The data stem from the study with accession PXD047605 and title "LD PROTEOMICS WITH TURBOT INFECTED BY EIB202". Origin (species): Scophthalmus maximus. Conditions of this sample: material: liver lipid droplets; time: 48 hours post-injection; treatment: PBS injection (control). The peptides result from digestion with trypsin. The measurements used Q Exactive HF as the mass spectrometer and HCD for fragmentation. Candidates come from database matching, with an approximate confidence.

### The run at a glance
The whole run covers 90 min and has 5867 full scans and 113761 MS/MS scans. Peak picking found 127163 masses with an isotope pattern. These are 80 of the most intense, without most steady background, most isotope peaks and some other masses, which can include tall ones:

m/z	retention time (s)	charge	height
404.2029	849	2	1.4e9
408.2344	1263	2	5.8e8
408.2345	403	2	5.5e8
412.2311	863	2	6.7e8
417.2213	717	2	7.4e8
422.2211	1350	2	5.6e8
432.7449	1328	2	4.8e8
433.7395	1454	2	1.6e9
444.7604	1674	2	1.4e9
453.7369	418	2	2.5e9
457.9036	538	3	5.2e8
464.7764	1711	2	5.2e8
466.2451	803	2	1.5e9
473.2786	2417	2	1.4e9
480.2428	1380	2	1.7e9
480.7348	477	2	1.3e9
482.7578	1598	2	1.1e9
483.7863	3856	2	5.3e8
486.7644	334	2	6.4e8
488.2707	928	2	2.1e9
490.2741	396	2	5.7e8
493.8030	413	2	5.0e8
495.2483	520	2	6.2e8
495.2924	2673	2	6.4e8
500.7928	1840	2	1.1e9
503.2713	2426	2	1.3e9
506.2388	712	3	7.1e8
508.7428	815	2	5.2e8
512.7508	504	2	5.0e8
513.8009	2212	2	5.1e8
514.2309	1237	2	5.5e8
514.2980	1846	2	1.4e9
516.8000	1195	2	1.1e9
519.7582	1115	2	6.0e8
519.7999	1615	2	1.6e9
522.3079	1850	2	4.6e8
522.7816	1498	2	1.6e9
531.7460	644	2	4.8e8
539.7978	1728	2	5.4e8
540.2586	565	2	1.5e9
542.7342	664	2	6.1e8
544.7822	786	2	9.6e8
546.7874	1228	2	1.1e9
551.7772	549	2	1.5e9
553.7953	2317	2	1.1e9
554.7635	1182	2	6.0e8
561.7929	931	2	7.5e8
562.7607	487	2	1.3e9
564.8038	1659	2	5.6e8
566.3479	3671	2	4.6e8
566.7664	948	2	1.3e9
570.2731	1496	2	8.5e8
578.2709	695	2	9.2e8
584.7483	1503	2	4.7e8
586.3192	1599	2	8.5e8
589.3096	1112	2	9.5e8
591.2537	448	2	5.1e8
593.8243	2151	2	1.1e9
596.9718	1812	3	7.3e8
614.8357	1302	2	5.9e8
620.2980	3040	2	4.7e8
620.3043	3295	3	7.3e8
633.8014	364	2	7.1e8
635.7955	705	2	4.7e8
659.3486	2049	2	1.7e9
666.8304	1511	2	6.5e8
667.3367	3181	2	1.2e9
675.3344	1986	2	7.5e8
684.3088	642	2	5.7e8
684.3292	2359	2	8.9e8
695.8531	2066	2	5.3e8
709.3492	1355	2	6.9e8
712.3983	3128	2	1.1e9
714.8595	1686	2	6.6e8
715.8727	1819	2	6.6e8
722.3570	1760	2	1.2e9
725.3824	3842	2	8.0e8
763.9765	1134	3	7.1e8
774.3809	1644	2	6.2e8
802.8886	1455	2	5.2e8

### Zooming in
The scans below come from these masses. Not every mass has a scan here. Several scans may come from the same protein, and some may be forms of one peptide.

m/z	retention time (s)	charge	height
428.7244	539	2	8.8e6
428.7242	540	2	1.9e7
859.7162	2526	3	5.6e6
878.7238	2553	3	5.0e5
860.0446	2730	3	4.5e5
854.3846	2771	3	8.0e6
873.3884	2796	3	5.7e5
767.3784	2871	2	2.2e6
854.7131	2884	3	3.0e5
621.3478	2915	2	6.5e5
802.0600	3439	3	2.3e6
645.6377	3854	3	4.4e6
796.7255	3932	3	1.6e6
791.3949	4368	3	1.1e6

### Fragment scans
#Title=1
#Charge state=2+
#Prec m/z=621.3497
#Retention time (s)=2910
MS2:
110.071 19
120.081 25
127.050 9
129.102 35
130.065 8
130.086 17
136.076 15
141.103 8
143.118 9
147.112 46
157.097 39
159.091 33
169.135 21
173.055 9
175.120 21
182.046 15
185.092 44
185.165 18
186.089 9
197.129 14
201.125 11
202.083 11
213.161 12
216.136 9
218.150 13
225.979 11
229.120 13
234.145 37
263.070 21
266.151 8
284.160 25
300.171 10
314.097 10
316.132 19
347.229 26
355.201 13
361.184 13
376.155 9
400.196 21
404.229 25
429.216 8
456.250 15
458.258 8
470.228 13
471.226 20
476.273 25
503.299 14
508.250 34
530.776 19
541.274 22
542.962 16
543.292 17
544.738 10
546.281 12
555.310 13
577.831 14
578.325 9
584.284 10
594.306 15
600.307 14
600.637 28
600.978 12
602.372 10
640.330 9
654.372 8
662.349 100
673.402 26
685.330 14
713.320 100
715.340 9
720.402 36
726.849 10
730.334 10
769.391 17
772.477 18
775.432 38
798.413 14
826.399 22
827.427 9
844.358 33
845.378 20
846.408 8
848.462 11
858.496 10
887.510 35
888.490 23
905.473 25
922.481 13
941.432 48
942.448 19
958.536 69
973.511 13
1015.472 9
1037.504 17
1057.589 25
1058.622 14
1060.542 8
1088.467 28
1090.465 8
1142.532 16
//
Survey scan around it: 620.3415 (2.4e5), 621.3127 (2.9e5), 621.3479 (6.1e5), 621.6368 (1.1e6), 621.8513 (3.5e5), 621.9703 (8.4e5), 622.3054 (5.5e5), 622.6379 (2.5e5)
What it could be:
1) SPVADVAVVWAK [99%]
From: Glutaryl-CoA dehydrogenase, mitochondrial (gcdhb, A0A8D3BZB0)
Fragment matches: y1-H2O (129.10), y1-NH3 (130.09), y1 (147.11), a2 (157.10), Imm-W (159.09), b2 (185.09), y2-NH3 (201.13), y2 (218.15), b3-H2O (266.15), b3 (284.16), b4 (355.20), y3 (404.23), b5 (470.23), y4 (503.30), y11++ (577.83), y5 (602.37), b7 (640.33), y6 (673.40), y7 (772.48), y8 (887.51), y9 (958.54), y10 (1057.59)

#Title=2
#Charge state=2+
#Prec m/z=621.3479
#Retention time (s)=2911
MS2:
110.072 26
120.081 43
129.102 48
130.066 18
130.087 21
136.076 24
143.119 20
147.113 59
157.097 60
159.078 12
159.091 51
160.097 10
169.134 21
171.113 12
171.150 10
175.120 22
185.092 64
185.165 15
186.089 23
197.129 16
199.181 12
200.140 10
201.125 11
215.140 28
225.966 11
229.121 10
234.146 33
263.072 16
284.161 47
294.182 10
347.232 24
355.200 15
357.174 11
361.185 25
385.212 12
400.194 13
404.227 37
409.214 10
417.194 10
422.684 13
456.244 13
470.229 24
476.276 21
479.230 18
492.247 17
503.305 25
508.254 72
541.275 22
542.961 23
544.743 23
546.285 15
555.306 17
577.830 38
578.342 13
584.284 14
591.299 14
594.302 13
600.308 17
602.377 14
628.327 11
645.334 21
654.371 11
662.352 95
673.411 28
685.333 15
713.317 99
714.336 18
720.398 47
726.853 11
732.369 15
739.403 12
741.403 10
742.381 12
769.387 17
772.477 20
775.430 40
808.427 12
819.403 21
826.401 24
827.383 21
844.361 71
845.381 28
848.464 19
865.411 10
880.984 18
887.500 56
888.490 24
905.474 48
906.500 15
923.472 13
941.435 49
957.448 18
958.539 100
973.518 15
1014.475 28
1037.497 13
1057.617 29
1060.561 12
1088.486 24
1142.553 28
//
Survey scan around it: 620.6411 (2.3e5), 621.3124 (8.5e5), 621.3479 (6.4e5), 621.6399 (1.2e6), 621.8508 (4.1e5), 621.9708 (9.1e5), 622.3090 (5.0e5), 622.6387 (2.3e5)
Same precursor as scan 1 and at about the same time. Shared peaks include scan 1's y3, y4, y5, y6, y7, y8, y9 and y11++.
What it could be:
1) SPVADVAVVWAK [99%]
From: Glutaryl-CoA dehydrogenase, mitochondrial (gcdhb, A0A8D3BZB0)
Fragment matches: y1-H2O (129.10), y1-NH3 (130.09), y1 (147.11), a2 (157.10), Imm-W (159.09), Imm-W M+1 (160.10), b2 (185.09), y2-H2O (200.14), y2-NH3 (201.13), b3 (284.16), b4 (355.20), internal VADV (385.21), y3 (404.23), b5 (470.23), y4 (503.31), y11++ (577.83), y5 (602.38), y6 (673.41), b8 (739.40), y7 (772.48), y8 (887.50), y9 (958.54), y10 (1057.62)

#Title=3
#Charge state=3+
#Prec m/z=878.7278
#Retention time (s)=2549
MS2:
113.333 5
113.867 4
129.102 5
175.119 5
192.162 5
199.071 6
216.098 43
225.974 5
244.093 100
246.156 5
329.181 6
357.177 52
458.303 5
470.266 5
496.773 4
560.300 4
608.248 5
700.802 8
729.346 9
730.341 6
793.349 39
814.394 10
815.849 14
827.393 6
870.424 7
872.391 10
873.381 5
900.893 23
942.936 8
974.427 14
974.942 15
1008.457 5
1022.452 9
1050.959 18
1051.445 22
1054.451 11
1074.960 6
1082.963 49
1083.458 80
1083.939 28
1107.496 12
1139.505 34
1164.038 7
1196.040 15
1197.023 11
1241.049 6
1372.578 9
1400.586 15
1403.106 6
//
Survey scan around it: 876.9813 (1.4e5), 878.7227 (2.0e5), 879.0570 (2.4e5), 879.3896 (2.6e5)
What it could be:
1) (+57.02)-GEILGC(+57.02)FGLTEPNHGSDPSGM(+15.99)ETR [35%]
From: Glutaryl-CoA dehydrogenase, mitochondrial (gcdhb, A0A8D3BZB0), if the peptide is right
Fragment matches: y1 (175.12), a2 (216.10), b2 (244.09), a3 (329.18), b3 (357.18), b4 (470.27), y13++ (700.80), y7 (793.35), y15++ (815.85), y16++ (872.39), b8-H2O (873.38), y17++ (900.89), y18++ (974.43), y19-CH4SO++ (1022.45), y20-CH4SO++ (1050.96), y19++ (1054.45), y20++ (1082.96), y20++ M+1 (1083.46), y21-CH4SO++ (1107.50), y21++ (1139.51), y22-CH4SO++ (1164.04), y22++ (1196.04), y13 (1400.59)

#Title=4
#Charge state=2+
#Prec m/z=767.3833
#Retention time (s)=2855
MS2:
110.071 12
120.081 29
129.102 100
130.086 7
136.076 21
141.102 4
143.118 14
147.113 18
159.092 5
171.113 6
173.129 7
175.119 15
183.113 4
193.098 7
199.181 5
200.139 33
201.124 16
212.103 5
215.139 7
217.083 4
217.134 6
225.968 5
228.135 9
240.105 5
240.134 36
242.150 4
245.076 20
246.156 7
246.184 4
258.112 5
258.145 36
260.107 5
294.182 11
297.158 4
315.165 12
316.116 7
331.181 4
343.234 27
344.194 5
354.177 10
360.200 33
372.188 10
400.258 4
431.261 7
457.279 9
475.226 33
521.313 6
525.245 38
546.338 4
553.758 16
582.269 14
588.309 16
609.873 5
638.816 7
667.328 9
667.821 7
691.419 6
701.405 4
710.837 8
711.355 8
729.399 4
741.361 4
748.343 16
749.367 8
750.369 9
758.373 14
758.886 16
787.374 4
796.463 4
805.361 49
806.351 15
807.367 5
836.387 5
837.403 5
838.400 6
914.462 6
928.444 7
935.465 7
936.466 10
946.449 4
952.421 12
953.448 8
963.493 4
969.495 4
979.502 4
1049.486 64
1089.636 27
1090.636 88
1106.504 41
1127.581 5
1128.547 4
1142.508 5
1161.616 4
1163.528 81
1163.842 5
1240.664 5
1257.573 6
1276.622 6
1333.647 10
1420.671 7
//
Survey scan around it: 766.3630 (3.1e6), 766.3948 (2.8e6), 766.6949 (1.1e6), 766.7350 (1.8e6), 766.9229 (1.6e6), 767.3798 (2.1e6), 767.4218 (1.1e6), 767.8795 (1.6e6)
What it could be:
1) ISGLGGPFGC(+57.02)LN(+0.98)NAR [90%]
From: Glutaryl-CoA dehydrogenase, mitochondrial (gcdhb, A0A8D3BZB0)
Fragment matches: Imm-F (120.08), internal GL-CO (143.12), internal GL (171.11), a2 (173.13), y1 (175.12), b2-H2O (183.11), b2 (201.12), internal GGP (212.10), internal GLG (228.14), b3-H2O (240.13), y2 (246.16), b3 (258.15), internal SGLG (315.17), y3 (360.20), y4 (475.23), y9++ (525.25), y10++ (553.76), y11++ (582.27), y5 (588.31), y12++ (638.82), y13++ (667.33), y14++ (710.84), b8 (729.40), y6 (748.34), parent-H2O++ (758.37), y7 (805.36), b10-H2O (928.44), b10 (946.45), y8 (952.42), y9 (1049.49), y10 (1106.50), y11 (1163.53), y12 (1276.62), y13 (1333.65), y14 (1420.67)

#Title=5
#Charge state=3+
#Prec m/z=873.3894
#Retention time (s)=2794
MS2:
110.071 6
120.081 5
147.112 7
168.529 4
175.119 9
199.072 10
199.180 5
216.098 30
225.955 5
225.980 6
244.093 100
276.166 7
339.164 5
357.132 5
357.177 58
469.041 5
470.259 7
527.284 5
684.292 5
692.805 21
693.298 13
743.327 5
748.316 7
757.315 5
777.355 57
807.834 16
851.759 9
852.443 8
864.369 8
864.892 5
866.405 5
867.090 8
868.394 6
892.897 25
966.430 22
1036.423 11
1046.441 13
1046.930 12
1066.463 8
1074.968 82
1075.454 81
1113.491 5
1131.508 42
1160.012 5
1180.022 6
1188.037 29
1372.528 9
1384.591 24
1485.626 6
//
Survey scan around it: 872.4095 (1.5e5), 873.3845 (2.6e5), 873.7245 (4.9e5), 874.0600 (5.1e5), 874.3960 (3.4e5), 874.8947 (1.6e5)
What it could be:
1) (+57.02)-GEILGC(+57.02)FGLTEPNHGSDPSGMETR [60%]
2) GE(+57.02)ILGC(+57.02)FGLTEPNHGSDPSGMETR [10%]
Too few site-determining ions to place the modification firmly.
From: Glutaryl-CoA dehydrogenase, mitochondrial (gcdhb, A0A8D3BZB0), if the peptide is right
Fragment matches for the first candidate: Imm-H (110.07), Imm-F (120.08), y1 (175.12), a2 (216.10), b2 (244.09), y2 (276.17), b3-H2O (339.16), b3 (357.18), b4 (470.26), b5 (527.28), y13-NH3++ (684.29), y13++ (692.81), y14-H2O++ (748.32), y14++ (757.32), y7 (777.36), y15++ (807.83), y17++ (892.90), y18++ (966.43), y10 (1036.42), y19++ (1046.44), y20-NH3++ (1066.46), y20++ (1074.97), y21++ (1131.51), y22++ (1188.04), y13 (1384.59)

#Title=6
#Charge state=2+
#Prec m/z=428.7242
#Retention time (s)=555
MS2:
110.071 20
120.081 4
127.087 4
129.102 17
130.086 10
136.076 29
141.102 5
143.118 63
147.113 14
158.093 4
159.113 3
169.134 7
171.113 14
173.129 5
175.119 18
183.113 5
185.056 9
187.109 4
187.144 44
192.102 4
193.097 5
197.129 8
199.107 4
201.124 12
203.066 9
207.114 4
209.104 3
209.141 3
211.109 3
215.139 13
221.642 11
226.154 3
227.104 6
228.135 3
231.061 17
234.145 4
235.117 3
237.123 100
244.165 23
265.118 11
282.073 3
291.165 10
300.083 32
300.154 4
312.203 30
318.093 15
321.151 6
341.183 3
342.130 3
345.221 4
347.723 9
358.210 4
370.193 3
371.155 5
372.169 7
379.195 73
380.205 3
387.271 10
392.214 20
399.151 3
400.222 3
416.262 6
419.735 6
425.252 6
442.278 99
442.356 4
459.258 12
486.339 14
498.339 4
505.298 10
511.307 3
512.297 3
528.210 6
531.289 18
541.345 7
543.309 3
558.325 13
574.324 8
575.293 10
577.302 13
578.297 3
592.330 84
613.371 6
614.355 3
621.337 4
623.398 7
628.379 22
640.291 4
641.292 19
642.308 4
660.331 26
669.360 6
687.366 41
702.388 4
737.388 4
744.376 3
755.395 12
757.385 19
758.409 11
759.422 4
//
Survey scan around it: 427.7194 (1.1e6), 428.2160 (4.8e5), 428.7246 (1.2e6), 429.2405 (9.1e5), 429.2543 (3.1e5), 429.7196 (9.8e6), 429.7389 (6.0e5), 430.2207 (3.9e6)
What it could be:
1) TYSLTGSK [99%]
From: Glutaryl-CoA dehydrogenase, mitochondrial (gcdhb, A0A8D3BZB0)
Fragment matches: y1-H2O (129.10), y1-NH3 (130.09), Imm-Y (136.08), y1 (147.11), y2 (234.15), a2 (237.12), b2 (265.12), y3 (291.17), y4 (392.21), y5 (505.30), y6-H2O (574.32), y6 (592.33), y7-H2O (737.39), y7 (755.40)
Probably co-isolated: GIEVTNPK, 2+, precursor 429.24. Ions: b2 (171.11), y2 (244.17), b3 (300.15), y3 (358.21), y4 (459.26), y5 (558.33), y6 (687.37)

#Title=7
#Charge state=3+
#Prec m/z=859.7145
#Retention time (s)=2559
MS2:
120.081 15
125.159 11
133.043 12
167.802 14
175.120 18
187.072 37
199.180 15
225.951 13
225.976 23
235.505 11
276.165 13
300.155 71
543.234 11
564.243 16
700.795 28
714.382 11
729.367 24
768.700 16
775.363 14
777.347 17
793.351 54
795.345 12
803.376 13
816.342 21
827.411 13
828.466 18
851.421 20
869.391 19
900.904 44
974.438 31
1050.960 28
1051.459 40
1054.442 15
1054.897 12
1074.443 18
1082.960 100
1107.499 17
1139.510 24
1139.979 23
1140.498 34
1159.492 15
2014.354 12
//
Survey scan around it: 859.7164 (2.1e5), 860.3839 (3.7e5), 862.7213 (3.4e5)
What it could be:
1) GEILGC(+57.02)FGLTEPNHGSDPSGM(+15.99)ETR [90%]
From: Glutaryl-CoA dehydrogenase, mitochondrial (gcdhb, A0A8D3BZB0)
Fragment matches: Imm-F (120.08), Imm-C(cam) (133.04), y1 (175.12), b2 (187.07), y2 (276.17), b3 (300.16), y13++ (700.80), b7 (777.35), y7 (793.35), y17++ (900.90), y18++ (974.44), y20-CH4SO++ (1050.96), y20-CH4SO++ M+1 (1051.46), y19++ (1054.44), y20-NH3++ (1074.44), y20++ (1082.96), y21-CH4SO++ (1107.50), y21++ (1139.51)

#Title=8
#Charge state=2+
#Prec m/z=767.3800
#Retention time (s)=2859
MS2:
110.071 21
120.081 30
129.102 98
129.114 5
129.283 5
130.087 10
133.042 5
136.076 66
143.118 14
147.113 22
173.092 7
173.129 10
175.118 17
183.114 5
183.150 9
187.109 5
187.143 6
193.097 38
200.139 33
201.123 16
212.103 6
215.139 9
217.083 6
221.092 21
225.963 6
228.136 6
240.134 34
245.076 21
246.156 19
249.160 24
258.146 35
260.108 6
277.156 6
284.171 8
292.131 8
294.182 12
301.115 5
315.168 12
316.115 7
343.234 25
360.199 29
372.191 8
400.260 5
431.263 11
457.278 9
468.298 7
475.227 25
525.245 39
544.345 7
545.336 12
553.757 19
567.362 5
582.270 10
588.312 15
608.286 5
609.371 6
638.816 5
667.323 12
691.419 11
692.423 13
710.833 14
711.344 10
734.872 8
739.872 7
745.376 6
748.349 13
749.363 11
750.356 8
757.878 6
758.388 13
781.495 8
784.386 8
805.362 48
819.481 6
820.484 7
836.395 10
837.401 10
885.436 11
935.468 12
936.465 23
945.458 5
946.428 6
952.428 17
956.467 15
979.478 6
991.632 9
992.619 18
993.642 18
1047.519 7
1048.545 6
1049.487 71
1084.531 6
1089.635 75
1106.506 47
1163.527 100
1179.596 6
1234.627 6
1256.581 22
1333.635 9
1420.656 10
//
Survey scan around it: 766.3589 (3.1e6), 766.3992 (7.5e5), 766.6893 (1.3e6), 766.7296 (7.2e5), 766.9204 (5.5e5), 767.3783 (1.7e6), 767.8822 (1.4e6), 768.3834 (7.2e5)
The same precursor as scan 4 and at about the same time. Shared peaks include scan 4's y10++, y11, y11++, y12++, y13, y13++, y14 and y14++.
What it could be:
1) ISGLGGPFGC(+57.02)LN(+0.98)NAR [95%]
2) ISGLGGPFGC(+57.02)LNN(+0.98)AR [5%]
Too few site-determining ions to place the modification firmly.
From: Glutaryl-CoA dehydrogenase, mitochondrial (gcdhb, A0A8D3BZB0)
Fragment matches for the first candidate: Imm-F (120.08), Imm-R (129.11), Imm-C(cam) (133.04), a2 (173.13), y1 (175.12), b2-H2O (183.11), b2 (201.12), internal GGP (212.10), internal GLG (228.14), b3-H2O (240.13), y2 (246.16), b3 (258.15), internal N(+0.98)NA (301.12), internal SGLG (315.17), y3 (360.20), y4 (475.23), y9++ (525.25), y10++ (553.76), y11++ (582.27), y5 (588.31), y12++ (638.82), y13++ (667.32), y14++ (710.83), y6 (748.35), y7 (805.36), y8 (952.43), y9 (1049.49), y10 (1106.51), y11 (1163.53), y13 (1333.64), y14 (1420.66)

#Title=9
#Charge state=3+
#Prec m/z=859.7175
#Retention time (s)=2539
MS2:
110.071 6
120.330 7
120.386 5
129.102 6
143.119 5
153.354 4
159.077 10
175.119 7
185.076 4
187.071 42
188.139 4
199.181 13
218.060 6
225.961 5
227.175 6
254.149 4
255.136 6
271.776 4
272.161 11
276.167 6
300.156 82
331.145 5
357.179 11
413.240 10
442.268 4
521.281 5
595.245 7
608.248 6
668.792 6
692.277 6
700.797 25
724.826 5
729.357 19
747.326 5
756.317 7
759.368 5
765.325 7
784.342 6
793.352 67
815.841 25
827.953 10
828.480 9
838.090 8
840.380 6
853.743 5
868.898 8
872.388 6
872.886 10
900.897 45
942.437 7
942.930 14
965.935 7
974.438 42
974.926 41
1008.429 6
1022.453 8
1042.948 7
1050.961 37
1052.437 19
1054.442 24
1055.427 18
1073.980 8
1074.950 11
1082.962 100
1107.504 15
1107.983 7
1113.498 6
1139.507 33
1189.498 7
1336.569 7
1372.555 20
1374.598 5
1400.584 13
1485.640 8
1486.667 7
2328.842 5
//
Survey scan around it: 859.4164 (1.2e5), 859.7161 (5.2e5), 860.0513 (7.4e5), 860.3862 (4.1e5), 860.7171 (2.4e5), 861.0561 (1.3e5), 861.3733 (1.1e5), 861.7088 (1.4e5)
Same precursor as scan 7 and at about the same time. Recurring here: scan 7's y2, y7, y13++, y17++, y18++, y19++, y20++ and y21++.
What it could be:
1) GEILGC(+57.02)FGLTEPNHGSDPSGM(+15.99)ETR [99%]
From: Glutaryl-CoA dehydrogenase, mitochondrial (gcdhb, A0A8D3BZB0)
Fragment matches: Imm-H (110.07), a2 (159.08), y1 (175.12), b2 (187.07), internal IL-CO (199.18), internal GC(+57.02) (218.06), internal IL (227.18), a3 (272.16), y2 (276.17), b3 (300.16), internal LGC(+57.02) (331.15), b4 (413.24), y11++ (595.25), internal PNHGSD (608.25), y13-NH3++ (692.28), y13++ (700.80), y7-CH4SO (729.36), y14-H2O++ (756.32), y14++ (765.33), y7 (793.35), y15++ (815.84), y17-CH4SO++ (868.90), y16++ (872.39), y16++ M+1 (872.89), y17++ (900.90), y18-CH4SO++ (942.44), y18++ (974.44), y19-CH4SO++ (1022.45), y20-CH4SO++ (1050.96), y10 (1052.44), y19++ (1054.44), y20++ (1082.96), y21-CH4SO++ (1107.50), y21++ (1139.51), y11 (1189.50), y13 (1400.58)

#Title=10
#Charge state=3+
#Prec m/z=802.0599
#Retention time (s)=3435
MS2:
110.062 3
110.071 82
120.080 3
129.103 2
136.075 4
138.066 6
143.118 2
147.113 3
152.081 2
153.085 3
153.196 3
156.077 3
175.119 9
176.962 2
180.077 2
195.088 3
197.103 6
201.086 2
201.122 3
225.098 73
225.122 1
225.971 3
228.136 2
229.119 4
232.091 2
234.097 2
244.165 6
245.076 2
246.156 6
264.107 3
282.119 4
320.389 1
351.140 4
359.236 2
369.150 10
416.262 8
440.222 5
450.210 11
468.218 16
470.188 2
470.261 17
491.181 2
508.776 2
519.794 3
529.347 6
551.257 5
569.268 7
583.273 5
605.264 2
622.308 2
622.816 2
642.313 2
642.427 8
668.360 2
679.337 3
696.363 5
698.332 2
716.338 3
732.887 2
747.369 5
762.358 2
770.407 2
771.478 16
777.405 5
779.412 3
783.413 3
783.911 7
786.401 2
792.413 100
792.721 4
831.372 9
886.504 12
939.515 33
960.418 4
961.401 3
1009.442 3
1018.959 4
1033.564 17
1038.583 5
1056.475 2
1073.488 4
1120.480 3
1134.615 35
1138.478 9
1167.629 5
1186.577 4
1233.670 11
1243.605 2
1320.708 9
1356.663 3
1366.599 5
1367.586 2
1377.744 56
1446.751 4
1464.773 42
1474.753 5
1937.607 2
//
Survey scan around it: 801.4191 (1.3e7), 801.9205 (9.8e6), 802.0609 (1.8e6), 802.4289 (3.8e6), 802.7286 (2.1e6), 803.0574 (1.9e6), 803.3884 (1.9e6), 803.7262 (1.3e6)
What it could be:
1) ASATGM(+15.99)IVM(+15.99)DEVEVPEENLLPK [90%]
From: Glutaryl-CoA dehydrogenase, mitochondrial (gcdhb, A0A8D3BZB0)
Fragment matches: y1-H2O (129.10), y1 (147.11), y2 (244.17), y8++ (470.26), y9++ (519.79), b8 (747.37), y8 (939.52), b10 (1009.44), y9 (1038.58), b11-H2O (1120.48), b11 (1138.48), y10 (1167.63), b13 (1366.60), y12-H2O (1377.74)
Probably co-isolated: HSGSVTFDEILGIAR, 2+, precursor 801.42. Ions: y1 (175.12), b2 (225.10), y2 (246.16), b3 (282.12), b4 (369.15), y4 (416.26), b5 (468.22), y5 (529.35), b6 (569.27), y6 (642.43), b7 (716.34), y7 (771.48), y8 (886.50), y9 (1033.56), b10 (1073.49), y10 (1134.62), b11 (1186.58), y12 (1320.71), y14 (1464.77)

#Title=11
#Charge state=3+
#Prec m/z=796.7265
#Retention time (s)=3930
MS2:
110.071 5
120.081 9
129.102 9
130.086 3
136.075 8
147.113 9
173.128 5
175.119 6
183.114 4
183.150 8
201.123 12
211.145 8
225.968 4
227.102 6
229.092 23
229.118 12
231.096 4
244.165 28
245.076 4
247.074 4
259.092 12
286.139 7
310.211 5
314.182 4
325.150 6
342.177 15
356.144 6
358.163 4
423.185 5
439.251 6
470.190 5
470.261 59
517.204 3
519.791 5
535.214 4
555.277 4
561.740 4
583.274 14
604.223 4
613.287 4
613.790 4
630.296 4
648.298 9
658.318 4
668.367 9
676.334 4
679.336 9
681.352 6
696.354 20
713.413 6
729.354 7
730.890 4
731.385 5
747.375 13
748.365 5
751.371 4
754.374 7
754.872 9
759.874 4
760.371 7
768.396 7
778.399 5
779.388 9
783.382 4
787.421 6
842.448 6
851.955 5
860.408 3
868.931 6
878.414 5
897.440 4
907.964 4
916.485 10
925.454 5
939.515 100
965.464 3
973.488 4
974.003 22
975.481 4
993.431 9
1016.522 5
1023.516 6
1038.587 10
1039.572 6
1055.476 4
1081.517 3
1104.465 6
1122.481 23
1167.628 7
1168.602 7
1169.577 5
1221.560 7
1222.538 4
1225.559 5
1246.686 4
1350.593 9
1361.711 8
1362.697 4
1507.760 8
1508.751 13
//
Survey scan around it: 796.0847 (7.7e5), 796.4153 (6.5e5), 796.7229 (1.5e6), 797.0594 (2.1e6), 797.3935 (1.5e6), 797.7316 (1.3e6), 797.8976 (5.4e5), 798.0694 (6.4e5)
Compared with scan 10, this peptide measures about 16.00 Da lighter. The peaks in common include scan 10's b8, y1, y2, y8, y8++, y9, y9++ and y10. Moved by the same mass: scan 10's b10 to 993.43, b11 to 1122.48, b13 to 1350.59.
What it could be:
1) ASATGM(+15.99)IVMDEVEVPEENLLPK [99%]
From: Glutaryl-CoA dehydrogenase, mitochondrial (gcdhb, A0A8D3BZB0)
Fragment matches: y1-H2O (129.10), y1-NH3 (130.09), y1 (147.11), y2 (244.17), internal PEE (356.14), internal EVE (358.16), internal PEEN (470.19), y8++ (470.26), b6-H2O (517.20), y9++ (519.79), b6 (535.21), internal PEENL (583.27), b7-H2O (630.30), b7 (648.30), internal PEENLL (696.35), y6 (713.41), b8-H2O (729.35), b8 (747.38), y7 (842.45), b9-H2O (860.41), b9 (878.41), y8 (939.52), b10 (993.43), y9 (1038.59), b11-H2O (1104.47), b11 (1122.48), y10 (1167.63), b12 (1221.56), b13 (1350.59)

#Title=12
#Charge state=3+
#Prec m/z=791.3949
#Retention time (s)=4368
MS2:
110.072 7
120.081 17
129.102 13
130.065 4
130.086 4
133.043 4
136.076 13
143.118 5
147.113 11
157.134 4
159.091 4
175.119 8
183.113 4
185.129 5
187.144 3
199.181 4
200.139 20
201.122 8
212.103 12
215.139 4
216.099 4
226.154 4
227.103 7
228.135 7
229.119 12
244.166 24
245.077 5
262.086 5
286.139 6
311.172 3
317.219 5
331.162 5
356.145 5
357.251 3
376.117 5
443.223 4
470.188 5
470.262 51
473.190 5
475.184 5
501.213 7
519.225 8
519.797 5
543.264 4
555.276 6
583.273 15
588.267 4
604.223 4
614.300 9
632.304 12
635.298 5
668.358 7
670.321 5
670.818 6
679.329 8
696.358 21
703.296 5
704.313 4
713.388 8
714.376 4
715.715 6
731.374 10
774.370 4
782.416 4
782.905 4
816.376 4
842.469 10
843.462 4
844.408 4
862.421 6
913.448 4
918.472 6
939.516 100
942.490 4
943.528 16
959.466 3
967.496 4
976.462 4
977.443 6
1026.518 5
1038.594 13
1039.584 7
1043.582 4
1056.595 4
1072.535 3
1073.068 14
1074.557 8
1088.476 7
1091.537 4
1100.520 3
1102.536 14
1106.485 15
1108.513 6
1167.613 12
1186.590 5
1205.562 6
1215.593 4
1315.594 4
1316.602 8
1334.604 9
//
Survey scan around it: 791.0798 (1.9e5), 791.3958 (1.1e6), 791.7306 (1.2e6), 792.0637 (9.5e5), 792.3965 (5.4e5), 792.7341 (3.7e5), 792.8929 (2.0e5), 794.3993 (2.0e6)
Compared with scan 11, this peptide measures about 15.99 Da lighter. Shared peaks include scan 11's y1, y2, y8, y8++, y9, y9++ and y10. Moved by the same mass: that scan's b6 to 519.23, b7 to 632.30, b8 to 731.37, b9 to 862.42, b10 to 977.44.
What it could be:
1) ASATGMIVMDEVEVPEENLLPK [99%]
From: Glutaryl-CoA dehydrogenase, mitochondrial (gcdhb, A0A8D3BZB0)
Fragment matches: y1-H2O (129.10), y1-NH3 (130.09), y1 (147.11), internal NL-CO (200.14), internal EV-CO (201.12), b3-H2O (212.10), y2-H2O (226.15), internal PE (227.10), internal NL (228.14), internal EV (229.12), y2 (244.17), internal DE (245.08), b4 (331.16), internal PEE (356.15), y3 (357.25), internal MDE (376.12), internal PEEN (470.19), y8++ (470.26), internal DEVE (473.19), internal VMDE (475.18), b6-H2O (501.21), b6 (519.23), y9++ (519.80), internal PEENL (583.27), b7-H2O (614.30), b7 (632.30), internal PEENLL (696.36), b8 (731.37), y7 (842.47), b9-H2O (844.41), b9 (862.42), y16-H2O++ (918.47), y8 (939.52), b10 (977.44), y9 (1038.59), b11-H2O (1088.48), b11 (1106.49), y10 (1167.61), parent++ (1186.59), b12 (1205.56), b13-H2O (1316.60), b13 (1334.60)

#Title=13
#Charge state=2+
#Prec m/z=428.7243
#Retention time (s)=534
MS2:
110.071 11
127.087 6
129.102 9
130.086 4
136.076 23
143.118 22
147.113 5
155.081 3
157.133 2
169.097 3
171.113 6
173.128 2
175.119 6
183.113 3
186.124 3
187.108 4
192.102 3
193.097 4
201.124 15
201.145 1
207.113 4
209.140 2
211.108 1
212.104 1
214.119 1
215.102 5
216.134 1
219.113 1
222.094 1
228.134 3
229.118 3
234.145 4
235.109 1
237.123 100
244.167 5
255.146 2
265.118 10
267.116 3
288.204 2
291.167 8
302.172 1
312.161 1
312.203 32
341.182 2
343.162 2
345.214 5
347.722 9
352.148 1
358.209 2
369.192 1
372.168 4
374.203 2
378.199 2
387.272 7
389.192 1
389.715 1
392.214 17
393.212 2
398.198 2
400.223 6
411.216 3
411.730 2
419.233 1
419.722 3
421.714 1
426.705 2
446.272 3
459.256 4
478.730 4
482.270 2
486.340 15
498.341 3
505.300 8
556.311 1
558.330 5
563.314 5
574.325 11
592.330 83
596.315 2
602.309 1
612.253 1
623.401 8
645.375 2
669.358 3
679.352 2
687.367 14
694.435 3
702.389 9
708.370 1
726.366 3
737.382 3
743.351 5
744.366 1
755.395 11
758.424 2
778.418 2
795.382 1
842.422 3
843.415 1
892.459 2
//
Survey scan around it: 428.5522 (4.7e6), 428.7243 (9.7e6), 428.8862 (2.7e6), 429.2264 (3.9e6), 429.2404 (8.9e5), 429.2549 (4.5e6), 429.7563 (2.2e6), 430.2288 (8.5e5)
Same precursor as scan 6 and at about the same time. Shared peaks include that scan's b2, y1, y2, y3, y4, y5, y6 and y7.
What it could be:
1) TYSLTGSK [99%]
From: Glutaryl-CoA dehydrogenase, mitochondrial (gcdhb, A0A8D3BZB0)
Fragment matches: y1-H2O (129.10), y1-NH3 (130.09), Imm-Y (136.08), y1 (147.11), internal SL-CO (173.13), internal SL-H2O (183.11), internal SL (201.12), y2-H2O (216.13), y2 (234.15), a2 (237.12), b2 (265.12), y3 (291.17), internal SLT (302.17), b3 (352.15), y7-H2O++ (369.19), y4-H2O (374.20), y7++ (378.20), y4 (392.21), parent-H2O++ (419.72), y5 (505.30), y6-H2O (574.33), y6 (592.33), y7-H2O (737.38), y7 (755.40)
Probably co-isolated: YAHVVLR, 2+, precursor 429.25. Ions: y1 (175.12), b2 (235.11), y2 (288.20), b3 (372.17), y3 (387.27), y4 (486.34), y5 (623.40), y6 (694.44)

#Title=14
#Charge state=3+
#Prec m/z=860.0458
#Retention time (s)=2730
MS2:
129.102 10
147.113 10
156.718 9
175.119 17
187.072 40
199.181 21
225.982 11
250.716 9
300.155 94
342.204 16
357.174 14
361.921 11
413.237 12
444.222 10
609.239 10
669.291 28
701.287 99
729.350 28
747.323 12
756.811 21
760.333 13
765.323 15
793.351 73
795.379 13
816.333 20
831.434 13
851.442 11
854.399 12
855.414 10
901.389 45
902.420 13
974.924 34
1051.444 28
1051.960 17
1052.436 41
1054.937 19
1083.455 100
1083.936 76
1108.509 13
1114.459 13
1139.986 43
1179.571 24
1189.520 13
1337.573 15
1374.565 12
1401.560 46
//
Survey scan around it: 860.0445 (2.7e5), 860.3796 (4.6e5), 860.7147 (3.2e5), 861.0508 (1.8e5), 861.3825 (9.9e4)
Relative to scan 9, this peptide measures about 0.98 Da heavier. The peaks in common include scan 9's b2, b3, b4, y1, y7 and y10. Shifted by that mass, divided by the ion's charge: that scan's y13 to 1401.56, y13++ to 701.29, y15++ to 816.33, y17++ to 901.39, y18++ to 974.92.
What it could be:
1) GEILGC(+57.02)FGLTEPN(+0.98)HGSDPSGM(+15.99)ETR [85%]
From: Glutaryl-CoA dehydrogenase, mitochondrial (gcdhb, A0A8D3BZB0)
Fragment matches: y1 (175.12), b2 (187.07), b3 (300.16), b4 (413.24), y13-CH4SO++ (669.29), y13++ (701.29), y7-CH4SO (729.35), y14-H2O++ (756.81), y21+++ (760.33), y7 (793.35), y15++ (816.33), y17++ (901.39), y18++ (974.92), y20-CH4SO++ (1051.44), y10 (1052.44), y19++ (1054.94), y20++ (1083.46), y21++ (1139.99), y13-CH4SO (1337.57), y13 (1401.56)

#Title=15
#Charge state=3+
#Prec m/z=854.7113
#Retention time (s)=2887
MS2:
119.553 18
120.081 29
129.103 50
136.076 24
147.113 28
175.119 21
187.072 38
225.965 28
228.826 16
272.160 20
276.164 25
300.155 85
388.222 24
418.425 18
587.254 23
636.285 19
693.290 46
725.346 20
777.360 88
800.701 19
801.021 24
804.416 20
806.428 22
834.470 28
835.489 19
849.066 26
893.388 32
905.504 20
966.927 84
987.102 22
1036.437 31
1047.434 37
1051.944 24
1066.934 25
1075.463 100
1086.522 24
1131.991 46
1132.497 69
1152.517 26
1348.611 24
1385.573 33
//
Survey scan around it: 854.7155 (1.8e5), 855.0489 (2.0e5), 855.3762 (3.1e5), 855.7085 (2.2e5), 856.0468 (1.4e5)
Relative to scan 14, this peptide measures about 16.00 Da lighter. Shared peaks include that scan's b2, b3 and y1. Shifted by that mass, divided by the ion's charge: that scan's y10 to 1036.44, y13 to 1385.57, y13++ to 693.29, y18++ to 966.93, y20++ to 1075.46.
What it could be:
1) GEILGC(+57.02)FGLTEPN(+0.98)HGSDPSGMETR [90%]
From: Glutaryl-CoA dehydrogenase, mitochondrial (gcdhb, A0A8D3BZB0)
Fragment matches: Imm-F (120.08), y1 (175.12), b2 (187.07), a3 (272.16), y2 (276.16), b3 (300.16), y11++ (587.25), y13++ (693.29), b7 (777.36), b17++ (893.39), y18++ (966.93), y10 (1036.44), y20-NH3++ (1066.93), y20++ (1075.46), y21++ (1131.99), y21++ M+1 (1132.50), y13 (1385.57)

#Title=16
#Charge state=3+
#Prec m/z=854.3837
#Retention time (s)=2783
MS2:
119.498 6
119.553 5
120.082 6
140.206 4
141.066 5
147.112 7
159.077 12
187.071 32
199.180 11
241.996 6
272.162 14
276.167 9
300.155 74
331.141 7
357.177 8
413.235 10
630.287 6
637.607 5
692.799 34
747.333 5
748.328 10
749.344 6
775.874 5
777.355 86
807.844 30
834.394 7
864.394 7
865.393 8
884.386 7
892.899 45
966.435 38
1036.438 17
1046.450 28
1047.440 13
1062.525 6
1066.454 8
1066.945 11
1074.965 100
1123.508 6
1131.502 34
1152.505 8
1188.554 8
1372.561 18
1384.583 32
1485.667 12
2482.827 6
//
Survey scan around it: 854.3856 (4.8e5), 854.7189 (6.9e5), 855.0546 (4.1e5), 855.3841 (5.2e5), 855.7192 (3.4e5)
Compared with scan 15, this peptide measures about 0.98 Da lighter. The peaks in common include scan 15's b2, b3, b7, y2 and y10. Moved by the same mass, divided by the ion's charge: scan 15's b17++ to 892.90, y13 to 1384.58, y13++ to 692.80, y18++ to 966.44, y20++ to 1074.97.
What it could be:
1) GEILGC(+57.02)FGLTEPNHGSDPSGMETR [99%]
From: Glutaryl-CoA dehydrogenase, mitochondrial (gcdhb, A0A8D3BZB0)
Fragment matches: Imm-F (120.08), a2 (159.08), b2 (187.07), a3 (272.16), y2 (276.17), b3 (300.16), internal LGC(+57.02) (331.14), b4 (413.24), b6 (630.29), y13++ (692.80), y14-H2O++ (748.33), b7 (777.36), y15++ (807.84), b8 (834.39), y16++ (864.39), b17-NH3++ (884.39), b17++ (892.90), y18++ (966.44), y10 (1036.44), y19++ (1046.45), y20-NH3++ (1066.45), y20++ (1074.97), y21++ (1131.50), y13 (1384.58)

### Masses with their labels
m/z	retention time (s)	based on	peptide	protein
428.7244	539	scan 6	TYSLTGSK	gcdhb
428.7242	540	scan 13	TYSLTGSK	gcdhb
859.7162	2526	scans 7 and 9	GEILGC(+57.02)FGLTEPNHGSDPSGM(+15.99)ETR	gcdhb
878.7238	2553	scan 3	(+57.02)-GEILGC(+57.02)FGLTEPNHGSDPSGM(+15.99)ETR (only a guess)	gcdhb, if the peptide is right
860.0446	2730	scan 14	GEILGC(+57.02)FGLTEPN(+0.98)HGSDPSGM(+15.99)ETR	gcdhb
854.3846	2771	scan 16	GEILGC(+57.02)FGLTEPNHGSDPSGMETR	gcdhb
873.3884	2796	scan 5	(+57.02)-GEILGC(+57.02)FGLTEPNHGSDPSGMETR (uncertain)	gcdhb, if the peptide is right
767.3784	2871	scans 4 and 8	ISGLGGPFGC(+57.02)LN(+0.98)NAR (site uncertain)	gcdhb
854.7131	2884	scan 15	GEILGC(+57.02)FGLTEPN(+0.98)HGSDPSGMETR	gcdhb
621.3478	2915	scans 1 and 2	SPVADVAVVWAK	gcdhb
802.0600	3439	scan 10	ASATGM(+15.99)IVM(+15.99)DEVEVPEENLLPK	gcdhb
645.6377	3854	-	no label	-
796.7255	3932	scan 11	ASATGM(+15.99)IVMDEVEVPEENLLPK	gcdhb
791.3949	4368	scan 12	ASATGMIVMDEVEVPEENLLPK	gcdhb

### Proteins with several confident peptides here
- Scans 1, 2, 4, 6, 7, 8, 9, 10, 11, 12, 13, 14, 15 and 16: 5 peptides of Glutaryl-CoA dehydrogenase, mitochondrial (gcdhb, A0A8D3BZB0). These scans cover residues 158-181, 190-197, 203-214 and 245-281 of its 425 residues. Scans 3 and 5 may belong here too.